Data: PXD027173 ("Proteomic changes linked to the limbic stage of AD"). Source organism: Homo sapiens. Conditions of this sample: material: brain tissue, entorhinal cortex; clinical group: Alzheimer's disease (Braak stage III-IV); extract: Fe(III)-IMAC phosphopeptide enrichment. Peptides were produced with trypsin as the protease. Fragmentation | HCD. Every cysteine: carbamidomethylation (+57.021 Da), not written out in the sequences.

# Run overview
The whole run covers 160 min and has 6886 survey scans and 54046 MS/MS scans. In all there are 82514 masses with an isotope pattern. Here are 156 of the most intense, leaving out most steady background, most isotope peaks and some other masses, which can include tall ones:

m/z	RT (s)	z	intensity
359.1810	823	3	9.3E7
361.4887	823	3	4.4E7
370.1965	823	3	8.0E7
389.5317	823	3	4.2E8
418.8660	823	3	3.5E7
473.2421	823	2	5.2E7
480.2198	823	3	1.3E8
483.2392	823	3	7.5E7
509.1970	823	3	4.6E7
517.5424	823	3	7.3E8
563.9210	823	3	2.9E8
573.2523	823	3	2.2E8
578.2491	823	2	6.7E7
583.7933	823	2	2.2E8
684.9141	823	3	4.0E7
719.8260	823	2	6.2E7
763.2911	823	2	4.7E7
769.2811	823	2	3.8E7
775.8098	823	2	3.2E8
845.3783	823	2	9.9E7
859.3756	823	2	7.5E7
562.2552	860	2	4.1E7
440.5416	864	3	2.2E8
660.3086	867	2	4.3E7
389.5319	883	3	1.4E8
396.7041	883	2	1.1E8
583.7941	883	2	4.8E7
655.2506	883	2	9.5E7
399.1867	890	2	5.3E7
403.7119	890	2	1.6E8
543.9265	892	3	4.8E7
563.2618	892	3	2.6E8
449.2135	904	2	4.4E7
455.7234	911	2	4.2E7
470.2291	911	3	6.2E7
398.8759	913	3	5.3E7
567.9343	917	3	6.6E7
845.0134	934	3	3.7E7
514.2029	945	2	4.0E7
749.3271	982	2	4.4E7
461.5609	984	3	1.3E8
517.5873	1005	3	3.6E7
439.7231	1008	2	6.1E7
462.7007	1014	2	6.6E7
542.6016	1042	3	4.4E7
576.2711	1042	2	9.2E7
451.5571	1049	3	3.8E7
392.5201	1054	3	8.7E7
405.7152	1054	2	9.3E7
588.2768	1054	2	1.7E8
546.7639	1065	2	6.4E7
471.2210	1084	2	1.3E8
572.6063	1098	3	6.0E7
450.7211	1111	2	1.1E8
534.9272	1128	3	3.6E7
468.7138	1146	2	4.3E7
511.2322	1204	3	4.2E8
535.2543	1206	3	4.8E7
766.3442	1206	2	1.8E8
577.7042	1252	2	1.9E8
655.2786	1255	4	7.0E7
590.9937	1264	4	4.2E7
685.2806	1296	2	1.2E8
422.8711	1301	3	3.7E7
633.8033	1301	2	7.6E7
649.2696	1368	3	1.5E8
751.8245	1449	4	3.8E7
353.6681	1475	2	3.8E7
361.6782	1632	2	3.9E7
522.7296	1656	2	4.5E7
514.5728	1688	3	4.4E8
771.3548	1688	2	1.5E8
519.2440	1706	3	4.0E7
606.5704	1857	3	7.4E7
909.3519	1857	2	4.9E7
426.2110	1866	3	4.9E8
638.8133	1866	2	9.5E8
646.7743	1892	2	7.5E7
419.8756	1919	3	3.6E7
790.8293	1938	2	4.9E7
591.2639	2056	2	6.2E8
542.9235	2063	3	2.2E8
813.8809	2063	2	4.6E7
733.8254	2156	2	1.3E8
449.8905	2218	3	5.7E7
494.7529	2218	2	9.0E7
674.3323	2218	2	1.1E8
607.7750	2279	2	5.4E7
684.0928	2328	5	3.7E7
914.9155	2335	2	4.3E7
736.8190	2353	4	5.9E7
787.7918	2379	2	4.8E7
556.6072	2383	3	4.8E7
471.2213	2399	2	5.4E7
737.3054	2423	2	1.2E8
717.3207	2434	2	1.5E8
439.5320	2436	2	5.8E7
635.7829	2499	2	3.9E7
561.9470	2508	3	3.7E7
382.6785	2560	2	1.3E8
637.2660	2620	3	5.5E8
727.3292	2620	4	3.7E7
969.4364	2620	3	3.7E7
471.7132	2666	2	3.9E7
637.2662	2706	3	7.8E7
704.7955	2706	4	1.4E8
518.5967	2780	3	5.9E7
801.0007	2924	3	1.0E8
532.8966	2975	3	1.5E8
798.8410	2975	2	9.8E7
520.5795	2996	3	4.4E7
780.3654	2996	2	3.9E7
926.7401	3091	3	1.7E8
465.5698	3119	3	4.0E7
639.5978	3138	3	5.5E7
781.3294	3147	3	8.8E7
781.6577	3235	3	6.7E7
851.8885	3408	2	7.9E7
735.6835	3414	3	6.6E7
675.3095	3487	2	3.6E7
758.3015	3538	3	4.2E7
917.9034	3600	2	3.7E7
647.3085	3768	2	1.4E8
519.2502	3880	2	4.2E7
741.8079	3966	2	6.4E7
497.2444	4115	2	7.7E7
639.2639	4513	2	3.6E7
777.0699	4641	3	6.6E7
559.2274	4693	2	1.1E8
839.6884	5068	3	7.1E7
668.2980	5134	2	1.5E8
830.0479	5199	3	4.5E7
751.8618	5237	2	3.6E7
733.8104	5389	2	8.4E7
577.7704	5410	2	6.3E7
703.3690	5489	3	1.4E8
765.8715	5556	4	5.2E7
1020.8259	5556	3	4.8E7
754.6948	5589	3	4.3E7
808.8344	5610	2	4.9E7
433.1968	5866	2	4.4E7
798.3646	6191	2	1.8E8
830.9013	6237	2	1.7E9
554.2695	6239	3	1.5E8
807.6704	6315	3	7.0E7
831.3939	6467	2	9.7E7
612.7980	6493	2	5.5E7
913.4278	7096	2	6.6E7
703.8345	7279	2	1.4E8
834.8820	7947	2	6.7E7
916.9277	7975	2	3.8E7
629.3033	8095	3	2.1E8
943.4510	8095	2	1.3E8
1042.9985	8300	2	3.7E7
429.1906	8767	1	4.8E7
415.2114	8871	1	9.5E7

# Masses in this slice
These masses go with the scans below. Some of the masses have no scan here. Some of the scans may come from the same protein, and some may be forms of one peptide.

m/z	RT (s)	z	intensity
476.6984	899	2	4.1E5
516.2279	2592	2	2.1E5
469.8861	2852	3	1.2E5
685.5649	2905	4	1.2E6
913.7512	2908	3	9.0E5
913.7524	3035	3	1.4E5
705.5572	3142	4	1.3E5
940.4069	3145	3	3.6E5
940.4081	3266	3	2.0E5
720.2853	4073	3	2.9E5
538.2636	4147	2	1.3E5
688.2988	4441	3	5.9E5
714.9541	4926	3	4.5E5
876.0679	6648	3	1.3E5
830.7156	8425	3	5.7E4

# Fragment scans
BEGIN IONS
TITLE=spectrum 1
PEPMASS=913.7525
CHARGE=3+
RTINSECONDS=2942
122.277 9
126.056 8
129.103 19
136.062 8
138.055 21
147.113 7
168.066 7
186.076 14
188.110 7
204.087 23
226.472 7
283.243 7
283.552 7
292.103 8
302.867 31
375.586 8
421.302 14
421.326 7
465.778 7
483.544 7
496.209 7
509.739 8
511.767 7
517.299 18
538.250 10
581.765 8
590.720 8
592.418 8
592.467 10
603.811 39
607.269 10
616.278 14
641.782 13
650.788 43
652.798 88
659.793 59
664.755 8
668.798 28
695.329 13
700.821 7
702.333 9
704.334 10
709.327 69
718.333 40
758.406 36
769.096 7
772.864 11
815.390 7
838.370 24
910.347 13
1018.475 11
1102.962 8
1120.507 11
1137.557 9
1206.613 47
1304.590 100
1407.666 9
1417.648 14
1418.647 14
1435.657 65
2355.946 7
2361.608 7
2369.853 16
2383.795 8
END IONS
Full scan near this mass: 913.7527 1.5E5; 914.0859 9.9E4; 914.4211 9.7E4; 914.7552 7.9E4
Identified fragments:
m/z 147.113: y1
m/z 517.299: y5
m/z 838.370: y8
m/z 1120.507: y11
m/z 1304.590: y13
m/z 652.798: y13++
m/z 702.333: y14++
m/z 1018.475: b11
m/z 509.739: b11++
m/z 538.250: b12++
m/z 581.765: b13++
m/z 668.798: b15++
m/z 1435.657: b16
m/z 718.333: b16++
m/z 129.103: y1-H2O
m/z 511.767: y11-H3PO4++
m/z 1206.613: y13-H3PO4
m/z 603.811: y13-H3PO4++
m/z 616.278: b14-H2O++
m/z 659.793: b15-H2O++
m/z 1417.648: b16-H2O
m/z 709.327: b16-H2O++
m/z 1407.666: a16
m/z 1418.647: b16-H2O iso1
Putative peptide: GSHVHSGPTSAGSSSVPSPGQPGS[Phospho]PSVSK [very likely, 85%]

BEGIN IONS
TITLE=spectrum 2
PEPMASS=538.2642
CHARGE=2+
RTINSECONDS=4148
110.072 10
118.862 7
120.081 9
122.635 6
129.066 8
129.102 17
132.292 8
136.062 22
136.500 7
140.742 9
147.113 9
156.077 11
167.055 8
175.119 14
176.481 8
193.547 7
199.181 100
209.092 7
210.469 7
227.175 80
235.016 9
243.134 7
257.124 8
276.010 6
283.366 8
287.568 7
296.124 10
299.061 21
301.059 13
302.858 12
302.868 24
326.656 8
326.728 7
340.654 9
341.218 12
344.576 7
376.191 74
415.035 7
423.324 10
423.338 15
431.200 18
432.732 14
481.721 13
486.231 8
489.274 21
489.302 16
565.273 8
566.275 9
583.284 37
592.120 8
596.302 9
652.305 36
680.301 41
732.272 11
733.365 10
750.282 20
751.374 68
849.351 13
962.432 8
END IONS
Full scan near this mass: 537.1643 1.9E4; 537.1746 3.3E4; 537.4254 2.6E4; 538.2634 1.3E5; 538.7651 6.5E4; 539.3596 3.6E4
Identified fragments:
m/z 156.077: y1
m/z 257.124: y2
m/z 486.231: y4
m/z 583.284: y5
m/z 750.282: y6
m/z 849.351: y7
m/z 962.432: y8
m/z 481.721: y8++
m/z 227.175: b2
m/z 565.273: y5-H2O
m/z 652.305: y6-H3PO4
m/z 732.272: y6-H2O
m/z 326.656: y6-H3PO4++
m/z 751.374: y7-H3PO4
m/z 376.191: y7-H3PO4++
m/z 432.732: y8-H3PO4++
m/z 199.181: a2
m/z 489.274: p-H3PO4++
m/z 110.072: immonium H
Putative peptide: LLVS[Phospho]PTQTH [near certain, 99%]

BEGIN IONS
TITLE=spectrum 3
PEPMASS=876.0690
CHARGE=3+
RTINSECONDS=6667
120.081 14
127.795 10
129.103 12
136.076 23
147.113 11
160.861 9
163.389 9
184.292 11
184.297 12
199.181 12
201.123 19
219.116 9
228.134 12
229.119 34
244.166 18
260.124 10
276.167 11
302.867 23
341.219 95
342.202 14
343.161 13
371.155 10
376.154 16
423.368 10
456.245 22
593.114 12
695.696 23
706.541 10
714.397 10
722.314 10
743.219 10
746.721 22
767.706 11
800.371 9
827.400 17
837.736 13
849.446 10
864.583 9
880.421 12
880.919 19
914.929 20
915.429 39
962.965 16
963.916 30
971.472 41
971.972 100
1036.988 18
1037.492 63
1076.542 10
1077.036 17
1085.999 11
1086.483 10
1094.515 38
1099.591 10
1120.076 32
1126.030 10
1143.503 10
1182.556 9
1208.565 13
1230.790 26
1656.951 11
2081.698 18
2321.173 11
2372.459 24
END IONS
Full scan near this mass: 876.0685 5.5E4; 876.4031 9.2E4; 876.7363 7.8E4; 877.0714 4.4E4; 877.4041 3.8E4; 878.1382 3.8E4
Identified fragments:
m/z 147.113: y1
m/z 244.166: y2
m/z 341.219: y3
m/z 849.446: y7
m/z 1099.591: y9
m/z 880.421: y15++
m/z 963.916: y16++
m/z 229.119: b2
m/z 342.202: b3
m/z 456.245: b4
m/z 1143.503: b19++
m/z 129.103: y1-H2O
m/z 914.929: y16-H3PO4++
m/z 971.472: y17-H3PO4++
m/z 1036.988: y18-H3PO4++
m/z 201.123: a2
m/z 343.161: int(DLN)
m/z 880.919: y15++ iso1
m/z 915.429: y16-H3PO4++ iso1
Putative peptide: LDLNMLS[Phospho]DSENSQHLELHEPPK [very likely, 85%] or LDLNMLSDSENS[Phospho]QHLELHEPPK [long shot, 10%]
Same sequence; the site is what is uncertain.

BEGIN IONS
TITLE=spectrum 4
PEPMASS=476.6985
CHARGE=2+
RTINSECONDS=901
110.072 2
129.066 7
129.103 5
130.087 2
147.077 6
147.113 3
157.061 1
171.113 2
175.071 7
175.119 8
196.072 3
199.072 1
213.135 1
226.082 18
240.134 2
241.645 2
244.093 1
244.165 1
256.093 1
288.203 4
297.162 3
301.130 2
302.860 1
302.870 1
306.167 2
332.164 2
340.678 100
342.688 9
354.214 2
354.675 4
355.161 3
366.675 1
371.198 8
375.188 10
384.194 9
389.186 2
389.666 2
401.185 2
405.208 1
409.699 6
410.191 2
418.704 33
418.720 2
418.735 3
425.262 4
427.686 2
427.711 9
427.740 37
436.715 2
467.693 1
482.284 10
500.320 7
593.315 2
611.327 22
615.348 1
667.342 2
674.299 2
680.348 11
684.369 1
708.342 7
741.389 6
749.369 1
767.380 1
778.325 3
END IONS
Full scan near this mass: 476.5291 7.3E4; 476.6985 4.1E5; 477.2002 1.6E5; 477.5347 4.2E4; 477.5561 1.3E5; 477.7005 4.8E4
Identified fragments:
m/z 175.119: y1
m/z 288.203: y2
m/z 425.262: y3
m/z 482.284: y4
m/z 241.645: y4++
m/z 611.327: y5
m/z 306.167: y5++
m/z 778.325: y6
m/z 389.666: y6++
m/z 175.071: b2
m/z 593.315: y5-H2O
m/z 297.162: y5-H2O++
m/z 680.348: y6-H3PO4
m/z 340.678: y6-H3PO4++
m/z 767.380: y7-H3PO4
m/z 384.194: y7-H3PO4++
m/z 157.061: b2-H2O
m/z 244.093: b3-H3PO4
m/z 147.077: a2
m/z 427.711: p-H3PO4++
m/z 467.693: p-H2O++
m/z 110.072: immonium H
Putative peptide: SSS[Phospho]EGHLR [near certain, 99%]

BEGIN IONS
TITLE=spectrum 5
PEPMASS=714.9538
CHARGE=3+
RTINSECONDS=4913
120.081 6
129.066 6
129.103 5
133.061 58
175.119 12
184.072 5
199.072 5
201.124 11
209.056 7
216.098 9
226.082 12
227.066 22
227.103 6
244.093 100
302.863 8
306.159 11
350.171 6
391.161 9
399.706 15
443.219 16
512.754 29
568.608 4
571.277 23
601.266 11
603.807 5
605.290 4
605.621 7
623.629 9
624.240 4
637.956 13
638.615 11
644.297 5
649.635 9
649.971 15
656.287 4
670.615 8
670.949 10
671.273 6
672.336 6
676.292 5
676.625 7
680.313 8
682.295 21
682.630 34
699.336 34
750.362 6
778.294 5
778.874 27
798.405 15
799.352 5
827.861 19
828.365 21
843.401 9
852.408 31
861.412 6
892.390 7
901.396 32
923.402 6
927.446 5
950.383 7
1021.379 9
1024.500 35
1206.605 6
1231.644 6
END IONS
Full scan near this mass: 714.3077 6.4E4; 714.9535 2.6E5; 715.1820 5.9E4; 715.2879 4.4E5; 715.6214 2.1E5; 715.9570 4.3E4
Identified fragments:
m/z 175.119: y1
m/z 306.159: y2
m/z 443.219: y3
m/z 571.277: y4
m/z 699.336: y5
m/z 350.171: y5++
m/z 798.405: y6
m/z 399.706: y6++
m/z 927.446: y7
m/z 1024.500: y8
m/z 512.754: y8++
m/z 950.383: y15++
m/z 244.093: b2
m/z 391.161: b3
m/z 1206.605: y10-H3PO4
m/z 603.807: y10-H3PO4++
m/z 672.336: y11-H3PO4++
m/z 799.352: y13-H3PO4++
m/z 827.861: y14-H3PO4++
m/z 901.396: y15-H3PO4++
m/z 226.082: b2-H2O
m/z 227.066: b2-NH3
m/z 1021.379: b9-H3PO4
m/z 624.240: b11-H3PO4++
m/z 216.098: a2
m/z 682.295: p-H3PO4+++
m/z 227.103: int(PE)
m/z 120.081: immonium F
m/z 682.630: p-H3PO4+++ iso1
m/z 828.365: y14-H3PO4++ iso1
Putative peptide: DQFGSS[Phospho]HS[Phospho]LPEVQQHMR [toss-up, 50%] or DQFGS[Phospho]SHS[Phospho]LPEVQQHMR [toss-up, 45%]
Same sequence; the site is what is uncertain.

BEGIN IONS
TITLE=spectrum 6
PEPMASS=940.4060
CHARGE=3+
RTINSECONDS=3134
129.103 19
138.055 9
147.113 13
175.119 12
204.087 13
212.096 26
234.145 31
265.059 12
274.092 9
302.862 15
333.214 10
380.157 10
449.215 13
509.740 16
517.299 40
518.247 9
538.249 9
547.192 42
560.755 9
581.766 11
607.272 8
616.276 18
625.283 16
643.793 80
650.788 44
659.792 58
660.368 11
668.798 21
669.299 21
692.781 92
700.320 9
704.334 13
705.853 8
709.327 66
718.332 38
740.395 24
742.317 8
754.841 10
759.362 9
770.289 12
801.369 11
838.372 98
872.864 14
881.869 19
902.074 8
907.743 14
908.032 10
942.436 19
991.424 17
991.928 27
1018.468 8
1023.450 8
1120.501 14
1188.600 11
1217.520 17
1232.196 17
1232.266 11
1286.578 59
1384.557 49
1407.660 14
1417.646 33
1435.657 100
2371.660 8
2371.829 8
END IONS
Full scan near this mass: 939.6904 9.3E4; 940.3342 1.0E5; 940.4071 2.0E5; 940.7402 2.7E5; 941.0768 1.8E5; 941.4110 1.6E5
Compared with scan 1, the neutral mass is about 79.96 Da heavier. The peaks in common include scan 1's b13++, b15++, b16, b16++, y1, y5, y8 and y11. Moved by the same mass, divided by the ion's charge: that scan's y13 to 1384.557, y13++ to 692.781, y14++ to 742.317.
Identified fragments:
m/z 147.113: y1
m/z 234.145: y2
m/z 333.214: y3
m/z 517.299: y5
m/z 838.372: y8
m/z 1023.450: y10
m/z 1120.501: y11
m/z 560.755: y11++
m/z 1384.557: y13
m/z 692.781: y13++
m/z 742.317: y14++
m/z 872.864: y17++
m/z 518.247: b5
m/z 1018.468: b11
m/z 509.740: b11++
m/z 538.249: b12++
m/z 581.766: b13++
m/z 625.283: b14++
m/z 668.798: b15++
m/z 1435.657: b16
m/z 718.332: b16++
m/z 991.424: b21++
m/z 129.103: y1-H2O
m/z 740.395: y8-H3PO4
m/z 1286.578: y13-H3PO4
m/z 643.793: y13-H3PO4++
m/z 616.276: b14-H2O++
m/z 659.792: b15-H2O++
m/z 1417.646: b16-H2O
m/z 709.327: b16-H2O++
m/z 801.369: b18-H3PO4++
m/z 942.436: b21-H3PO4++
m/z 1407.660: a16
m/z 907.743: p-H3PO4+++
m/z 265.059: int(PS[Phospho])
m/z 547.192: int(PS[Phospho]PGQ)
m/z 669.299: b15++ iso1
m/z 991.928: b21++ iso1
Putative peptide: GSHVHSGPTSAGSSSVPS[Phospho]PGQPGS[Phospho]PSVSK [near certain, 98%]

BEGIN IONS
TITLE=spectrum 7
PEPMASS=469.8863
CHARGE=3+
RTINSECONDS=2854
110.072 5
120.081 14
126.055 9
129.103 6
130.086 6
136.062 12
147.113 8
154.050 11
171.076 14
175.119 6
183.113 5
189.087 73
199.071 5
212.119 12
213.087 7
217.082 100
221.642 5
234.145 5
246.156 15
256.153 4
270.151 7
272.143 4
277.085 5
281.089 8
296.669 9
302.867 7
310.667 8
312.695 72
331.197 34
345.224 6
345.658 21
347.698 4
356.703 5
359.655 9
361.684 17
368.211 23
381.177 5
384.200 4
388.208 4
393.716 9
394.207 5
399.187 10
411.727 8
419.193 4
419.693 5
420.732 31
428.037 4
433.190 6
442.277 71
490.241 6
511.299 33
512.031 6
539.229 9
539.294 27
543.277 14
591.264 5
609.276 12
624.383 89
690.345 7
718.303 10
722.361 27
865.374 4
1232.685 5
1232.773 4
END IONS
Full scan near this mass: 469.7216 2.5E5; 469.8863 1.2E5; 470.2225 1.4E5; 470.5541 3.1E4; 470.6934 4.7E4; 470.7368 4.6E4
Identified fragments:
m/z 147.113: y1
m/z 234.145: y2
m/z 331.197: y3
m/z 543.277: y5
m/z 272.143: y5++
m/z 690.345: y6
m/z 718.303: b6
m/z 359.655: b6++
m/z 865.374: b7
m/z 433.190: b7++
m/z 539.229: b9++
m/z 129.103: y1-H2O
m/z 130.086: y1-NH3
m/z 310.667: b6-H3PO4++
m/z 384.200: b7-H3PO4++
m/z 490.241: b9-H3PO4++
m/z 110.072: immonium H
m/z 120.081: immonium F
Putative peptide: S[Phospho]RSHGIFPDPSK [likely, 65%] or SRS[Phospho]HGIFPDPSK [long shot, 20%]
Same sequence; the site is what is uncertain.

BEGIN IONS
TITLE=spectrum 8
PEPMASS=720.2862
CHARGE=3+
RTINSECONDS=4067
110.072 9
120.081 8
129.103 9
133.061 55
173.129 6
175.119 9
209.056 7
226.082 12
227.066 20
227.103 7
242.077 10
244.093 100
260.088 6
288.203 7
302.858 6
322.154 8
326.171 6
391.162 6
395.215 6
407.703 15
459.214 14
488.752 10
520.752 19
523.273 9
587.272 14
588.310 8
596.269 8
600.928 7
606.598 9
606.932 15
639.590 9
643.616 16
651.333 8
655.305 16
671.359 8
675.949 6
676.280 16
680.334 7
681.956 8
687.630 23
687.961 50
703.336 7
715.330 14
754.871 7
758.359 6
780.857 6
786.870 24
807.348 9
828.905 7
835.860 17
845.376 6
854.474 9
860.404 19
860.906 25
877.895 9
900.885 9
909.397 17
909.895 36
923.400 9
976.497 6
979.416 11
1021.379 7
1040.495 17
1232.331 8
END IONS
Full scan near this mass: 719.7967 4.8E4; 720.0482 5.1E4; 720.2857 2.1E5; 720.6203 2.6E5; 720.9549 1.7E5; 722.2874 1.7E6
Identified fragments:
m/z 175.119: y1
m/z 322.154: y2
m/z 459.214: y3
m/z 587.272: y4
m/z 715.330: y5
m/z 407.703: y6++
m/z 1040.495: y8
m/z 520.752: y8++
m/z 244.093: b2
m/z 391.162: b3
m/z 395.215: y3-CH4SO
m/z 523.273: y4-CH4SO
m/z 651.333: y5-CH4SO
m/z 976.497: y8-CH4SO
m/z 488.752: y8-CH4SO++
m/z 680.334: y11-H3PO4++
m/z 807.348: y13-H3PO4++
m/z 835.860: y14-H3PO4++
m/z 909.397: y15-H3PO4++
m/z 226.082: b2-H2O
m/z 227.066: b2-NH3
m/z 1021.379: b9-H3PO4
m/z 687.630: p-H3PO4+++
m/z 326.171: int(PEV)
m/z 110.072: immonium H
m/z 120.081: immonium F
m/z 687.961: p-H3PO4+++ iso1
m/z 909.895: y15-H3PO4++ iso1
Putative peptide: DQFGSS[Phospho]HS[Phospho]LPEVQQHM[Oxidation]R [toss-up, 55%] or DQFGS[Phospho]SHS[Phospho]LPEVQQHM[Oxidation]R [toss-up, 40%]
Same sequence; the site is what is uncertain.

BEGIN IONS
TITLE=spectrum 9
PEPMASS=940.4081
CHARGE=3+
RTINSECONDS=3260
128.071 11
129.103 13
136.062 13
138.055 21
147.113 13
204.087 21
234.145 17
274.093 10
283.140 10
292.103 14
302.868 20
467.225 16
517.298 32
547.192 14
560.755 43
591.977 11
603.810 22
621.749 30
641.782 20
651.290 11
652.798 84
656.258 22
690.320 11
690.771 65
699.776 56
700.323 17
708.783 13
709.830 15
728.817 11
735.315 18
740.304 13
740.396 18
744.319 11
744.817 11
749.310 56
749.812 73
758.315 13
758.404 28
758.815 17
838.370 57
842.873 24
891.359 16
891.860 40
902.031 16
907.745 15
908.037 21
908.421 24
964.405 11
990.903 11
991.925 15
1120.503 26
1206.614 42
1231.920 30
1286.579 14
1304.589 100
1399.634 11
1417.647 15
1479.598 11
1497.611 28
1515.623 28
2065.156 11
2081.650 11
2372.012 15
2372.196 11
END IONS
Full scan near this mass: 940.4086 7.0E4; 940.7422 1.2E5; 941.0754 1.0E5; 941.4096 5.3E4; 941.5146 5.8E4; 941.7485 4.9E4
Identified fragments:
m/z 147.113: y1
m/z 234.145: y2
m/z 517.298: y5
m/z 838.370: y8
m/z 1120.503: y11
m/z 560.755: y11++
m/z 1304.589: y13
m/z 652.798: y13++
m/z 621.749: b13++
m/z 708.783: b15++
m/z 1515.623: b16
m/z 758.315: b16++
m/z 129.103: y1-H2O
m/z 740.396: y8-H3PO4
m/z 1206.614: y13-H3PO4
m/z 1286.579: y13-H2O
m/z 603.810: y13-H3PO4++
m/z 656.258: b14-H2O++
m/z 699.776: b15-H2O++
m/z 1417.647: b16-H3PO4
m/z 1497.611: b16-H2O
m/z 749.310: b16-H2O++
m/z 907.745: p-H3PO4+++
m/z 283.140: int(PGQ)
m/z 467.225: int(PSPGQ)
m/z 749.812: b16-H2O++ iso1
m/z 758.815: b16++ iso1
Putative peptide: GSHVHS[Phospho]GPTSAGSSSVPSPGQPGS[Phospho]PSVSK [long shot, 25%] or GS[Phospho]HVHSGPTSAGSSSVPSPGQPGS[Phospho]PSVSK [long shot, 20%] or GSHVHSGPTS[Phospho]AGSSSVPSPGQPGS[Phospho]PSVSK [long shot, 15%] or GSHVHSGPTSAGS[Phospho]SSVPSPGQPGS[Phospho]PSVSK [long shot, 15%]
Same sequence; the site is what is uncertain.

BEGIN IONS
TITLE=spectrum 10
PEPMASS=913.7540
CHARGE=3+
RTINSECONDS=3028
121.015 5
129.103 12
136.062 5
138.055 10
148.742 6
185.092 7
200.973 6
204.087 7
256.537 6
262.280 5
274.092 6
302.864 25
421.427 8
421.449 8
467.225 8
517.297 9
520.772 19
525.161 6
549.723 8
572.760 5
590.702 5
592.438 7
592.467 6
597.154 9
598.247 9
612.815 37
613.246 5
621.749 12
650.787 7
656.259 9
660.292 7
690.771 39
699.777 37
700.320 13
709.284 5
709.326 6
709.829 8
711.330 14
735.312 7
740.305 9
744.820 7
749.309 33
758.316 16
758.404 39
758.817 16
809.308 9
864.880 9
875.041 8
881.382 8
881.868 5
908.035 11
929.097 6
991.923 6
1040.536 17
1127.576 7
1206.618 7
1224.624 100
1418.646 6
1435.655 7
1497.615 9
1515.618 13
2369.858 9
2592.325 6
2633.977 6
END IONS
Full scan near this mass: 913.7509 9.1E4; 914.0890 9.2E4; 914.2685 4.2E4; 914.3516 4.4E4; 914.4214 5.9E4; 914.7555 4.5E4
Identified fragments:
m/z 517.297: y5
m/z 758.404: y8
m/z 1040.536: y11
m/z 520.772: y11++
m/z 1127.576: y12
m/z 1224.624: y13
m/z 612.815: y13++
m/z 549.723: b11++
m/z 621.749: b13++
m/z 1515.618: b16
m/z 758.316: b16++
m/z 129.103: y1-H2O
m/z 1206.618: y13-H2O
m/z 572.760: b13-H3PO4++
m/z 656.259: b14-H2O++
m/z 699.777: b15-H2O++
m/z 1497.615: b16-H2O
m/z 709.326: b16-H3PO4++
m/z 749.309: b16-H2O++
m/z 185.092: int(PS)
m/z 467.225: int(PSPGQ)
m/z 709.829: b16-H3PO4++ iso1
m/z 758.817: b16++ iso1
Putative peptide: GS[Phospho]HVHSGPTSAGSSSVPSPGQPGSPSVSK [toss-up, 40%] or GSHVHS[Phospho]GPTSAGSSSVPSPGQPGSPSVSK [long shot, 30%] or GSHVHSGPTS[Phospho]AGSSSVPSPGQPGSPSVSK [long shot, 10%] or GSHVHSGPT[Phospho]SAGSSSVPSPGQPGSPSVSK [long shot, 5%]
Same sequence; the site is what is uncertain.

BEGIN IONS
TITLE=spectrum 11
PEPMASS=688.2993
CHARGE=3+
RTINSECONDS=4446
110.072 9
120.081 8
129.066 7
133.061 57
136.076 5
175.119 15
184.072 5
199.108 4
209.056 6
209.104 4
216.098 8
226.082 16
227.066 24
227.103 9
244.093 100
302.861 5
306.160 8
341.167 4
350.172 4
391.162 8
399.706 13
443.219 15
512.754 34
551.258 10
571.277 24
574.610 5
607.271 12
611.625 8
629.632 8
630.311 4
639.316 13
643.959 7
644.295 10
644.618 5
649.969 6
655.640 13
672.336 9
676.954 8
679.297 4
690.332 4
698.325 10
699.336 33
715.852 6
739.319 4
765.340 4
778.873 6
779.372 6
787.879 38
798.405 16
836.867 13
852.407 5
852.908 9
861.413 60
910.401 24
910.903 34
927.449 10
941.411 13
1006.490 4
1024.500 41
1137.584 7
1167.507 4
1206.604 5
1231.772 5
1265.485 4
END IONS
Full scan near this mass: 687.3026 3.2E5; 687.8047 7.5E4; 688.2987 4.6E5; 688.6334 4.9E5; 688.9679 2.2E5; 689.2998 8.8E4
Identified fragments:
m/z 175.119: y1
m/z 306.160: y2
m/z 443.219: y3
m/z 571.277: y4
m/z 699.336: y5
m/z 350.172: y5++
m/z 798.405: y6
m/z 399.706: y6++
m/z 927.449: y7
m/z 1024.500: y8
m/z 512.754: y8++
m/z 1137.584: y9
m/z 836.867: y14++
m/z 910.401: y15++
m/z 607.271: y15+++
m/z 244.093: b2
m/z 391.162: b3
m/z 1265.485: b11
m/z 1006.490: y8-H2O
m/z 1206.604: y10-H3PO4
m/z 672.336: y11-H3PO4++
m/z 715.852: y12-H3PO4++
m/z 787.879: y14-H3PO4++
m/z 861.413: y15-H3PO4++
m/z 226.082: b2-H2O
m/z 227.066: b2-NH3
m/z 941.411: b9-H3PO4
m/z 1167.507: b11-H3PO4
m/z 216.098: a2
m/z 655.640: p-H3PO4+++
m/z 199.108: int(PE-CO)
m/z 227.103: int(PE)
m/z 110.072: immonium H
m/z 120.081: immonium F
m/z 910.903: y15++ iso1
Putative peptide: DQFGSSHS[Phospho]LPEVQQHMR [near certain, 98%]

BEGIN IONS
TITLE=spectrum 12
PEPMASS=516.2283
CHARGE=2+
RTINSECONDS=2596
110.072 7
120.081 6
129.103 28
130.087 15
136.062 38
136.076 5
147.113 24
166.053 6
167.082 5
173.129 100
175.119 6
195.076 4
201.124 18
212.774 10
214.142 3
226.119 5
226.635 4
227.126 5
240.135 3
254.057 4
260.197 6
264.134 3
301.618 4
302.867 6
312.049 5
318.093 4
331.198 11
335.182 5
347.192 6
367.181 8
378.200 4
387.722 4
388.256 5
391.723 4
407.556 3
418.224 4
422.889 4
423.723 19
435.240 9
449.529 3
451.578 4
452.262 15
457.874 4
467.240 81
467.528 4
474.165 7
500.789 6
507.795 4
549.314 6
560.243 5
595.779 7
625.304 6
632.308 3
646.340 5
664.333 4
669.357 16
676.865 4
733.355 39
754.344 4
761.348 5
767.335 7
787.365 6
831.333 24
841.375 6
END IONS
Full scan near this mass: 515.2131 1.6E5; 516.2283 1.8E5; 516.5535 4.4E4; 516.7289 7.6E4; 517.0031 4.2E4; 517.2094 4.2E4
Identified fragments:
m/z 147.113: y1
m/z 260.197: y2
m/z 388.256: y3
m/z 664.333: y5
m/z 831.333: y6
m/z 201.124: b2
m/z 129.103: y1-H2O
m/z 130.087: y1-NH3
m/z 733.355: y6-H3PO4
m/z 767.335: y6-CH4SO
m/z 367.181: y6-H3PO4++
m/z 423.723: y7-H3PO4++
m/z 787.365: b7-H3PO4
m/z 173.129: a2
m/z 467.240: p-H3PO4++
Putative peptide: SIS[Phospho]M[Oxidation]EQLK [near certain, 99%]

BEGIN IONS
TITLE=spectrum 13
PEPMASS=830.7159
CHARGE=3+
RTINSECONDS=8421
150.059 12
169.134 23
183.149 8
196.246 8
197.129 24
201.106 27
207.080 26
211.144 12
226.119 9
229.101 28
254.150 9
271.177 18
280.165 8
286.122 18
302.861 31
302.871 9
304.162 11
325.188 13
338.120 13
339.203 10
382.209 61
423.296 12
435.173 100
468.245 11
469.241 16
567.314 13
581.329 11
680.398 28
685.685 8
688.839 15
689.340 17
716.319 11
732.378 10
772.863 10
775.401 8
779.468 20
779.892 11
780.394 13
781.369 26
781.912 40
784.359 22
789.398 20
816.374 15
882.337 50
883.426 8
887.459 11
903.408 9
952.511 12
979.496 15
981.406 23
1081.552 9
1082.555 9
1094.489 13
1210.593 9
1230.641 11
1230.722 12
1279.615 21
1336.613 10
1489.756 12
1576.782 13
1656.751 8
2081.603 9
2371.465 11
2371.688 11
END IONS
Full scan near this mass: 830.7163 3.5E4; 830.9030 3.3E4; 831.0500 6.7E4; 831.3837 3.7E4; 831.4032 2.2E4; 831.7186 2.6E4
Identified fragments:
m/z 150.059: y1
m/z 207.080: y2
m/z 338.120: y3
m/z 435.173: y4
m/z 816.374: y8
m/z 903.408: y9
m/z 211.144: b2
m/z 423.296: b4
m/z 952.511: b9
m/z 1081.552: b10
m/z 1210.593: b11
m/z 1279.615: b12-H3PO4
m/z 1489.756: b14-H3PO4
m/z 1576.782: b15-H3PO4
m/z 1656.751: b15-H2O
m/z 183.149: a2
m/z 254.150: int(PVG)
m/z 286.122: int(PMG)
m/z 382.209: int(PVGQ)
m/z 1082.555: b10 iso1
Putative peptide: IPIVAQNSEEES[Phospho]PLSPVGQPMGM [near certain, 99%]

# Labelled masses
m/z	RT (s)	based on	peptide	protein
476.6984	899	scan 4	SSS[Phospho]EGHLR	PCLO
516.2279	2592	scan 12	SIS[Phospho]M[Oxidation]EQLK	PCLO
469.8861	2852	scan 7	S[Phospho]RSHGIFPDPSK (site uncertain)	PCLO
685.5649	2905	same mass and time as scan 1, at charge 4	GSHVHSGPTSAGSSSVPSPGQPGS[Phospho]PSVSK	PCLO
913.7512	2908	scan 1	GSHVHSGPTSAGSSSVPSPGQPGS[Phospho]PSVSK	PCLO
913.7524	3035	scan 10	GS[Phospho]HVHSGPTSAGSSSVPSPGQPGSPSVSK (site uncertain)	PCLO
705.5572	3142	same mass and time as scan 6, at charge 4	GSHVHSGPTSAGSSSVPS[Phospho]PGQPGS[Phospho]PSVSK	PCLO
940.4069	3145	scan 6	GSHVHSGPTSAGSSSVPS[Phospho]PGQPGS[Phospho]PSVSK	PCLO
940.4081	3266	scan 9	GSHVHS[Phospho]GPTSAGSSSVPSPGQPGS[Phospho]PSVSK (only a guess)	PCLO, if the peptide is right
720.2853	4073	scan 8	DQFGSS[Phospho]HS[Phospho]LPEVQQHM[Oxidation]R (site uncertain)	PCLO
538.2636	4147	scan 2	LLVS[Phospho]PTQTH	PCLO
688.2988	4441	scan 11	DQFGSSHS[Phospho]LPEVQQHMR	PCLO
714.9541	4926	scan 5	DQFGSS[Phospho]HS[Phospho]LPEVQQHMR (site uncertain)	PCLO
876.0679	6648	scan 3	LDLNMLS[Phospho]DSENSQHLELHEPPK (site uncertain)	PCLO
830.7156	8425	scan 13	IPIVAQNSEEES[Phospho]PLSPVGQPMGM	PCLO

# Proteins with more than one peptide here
- Scans 1, 2, 3, 4, 5, 6, 7, 8, 10, 11, 12 and 13: 8 peptides of Protein piccolo (PCLO, Q9Y6V0). These scans cover residues 4351-4373, 4390-4406, 4588-4609, 4647-4675, 4776-4783, 4854-4865, 4884-4891 and 5134-5142 of its 5142 residues. Scan 9 may belong here too.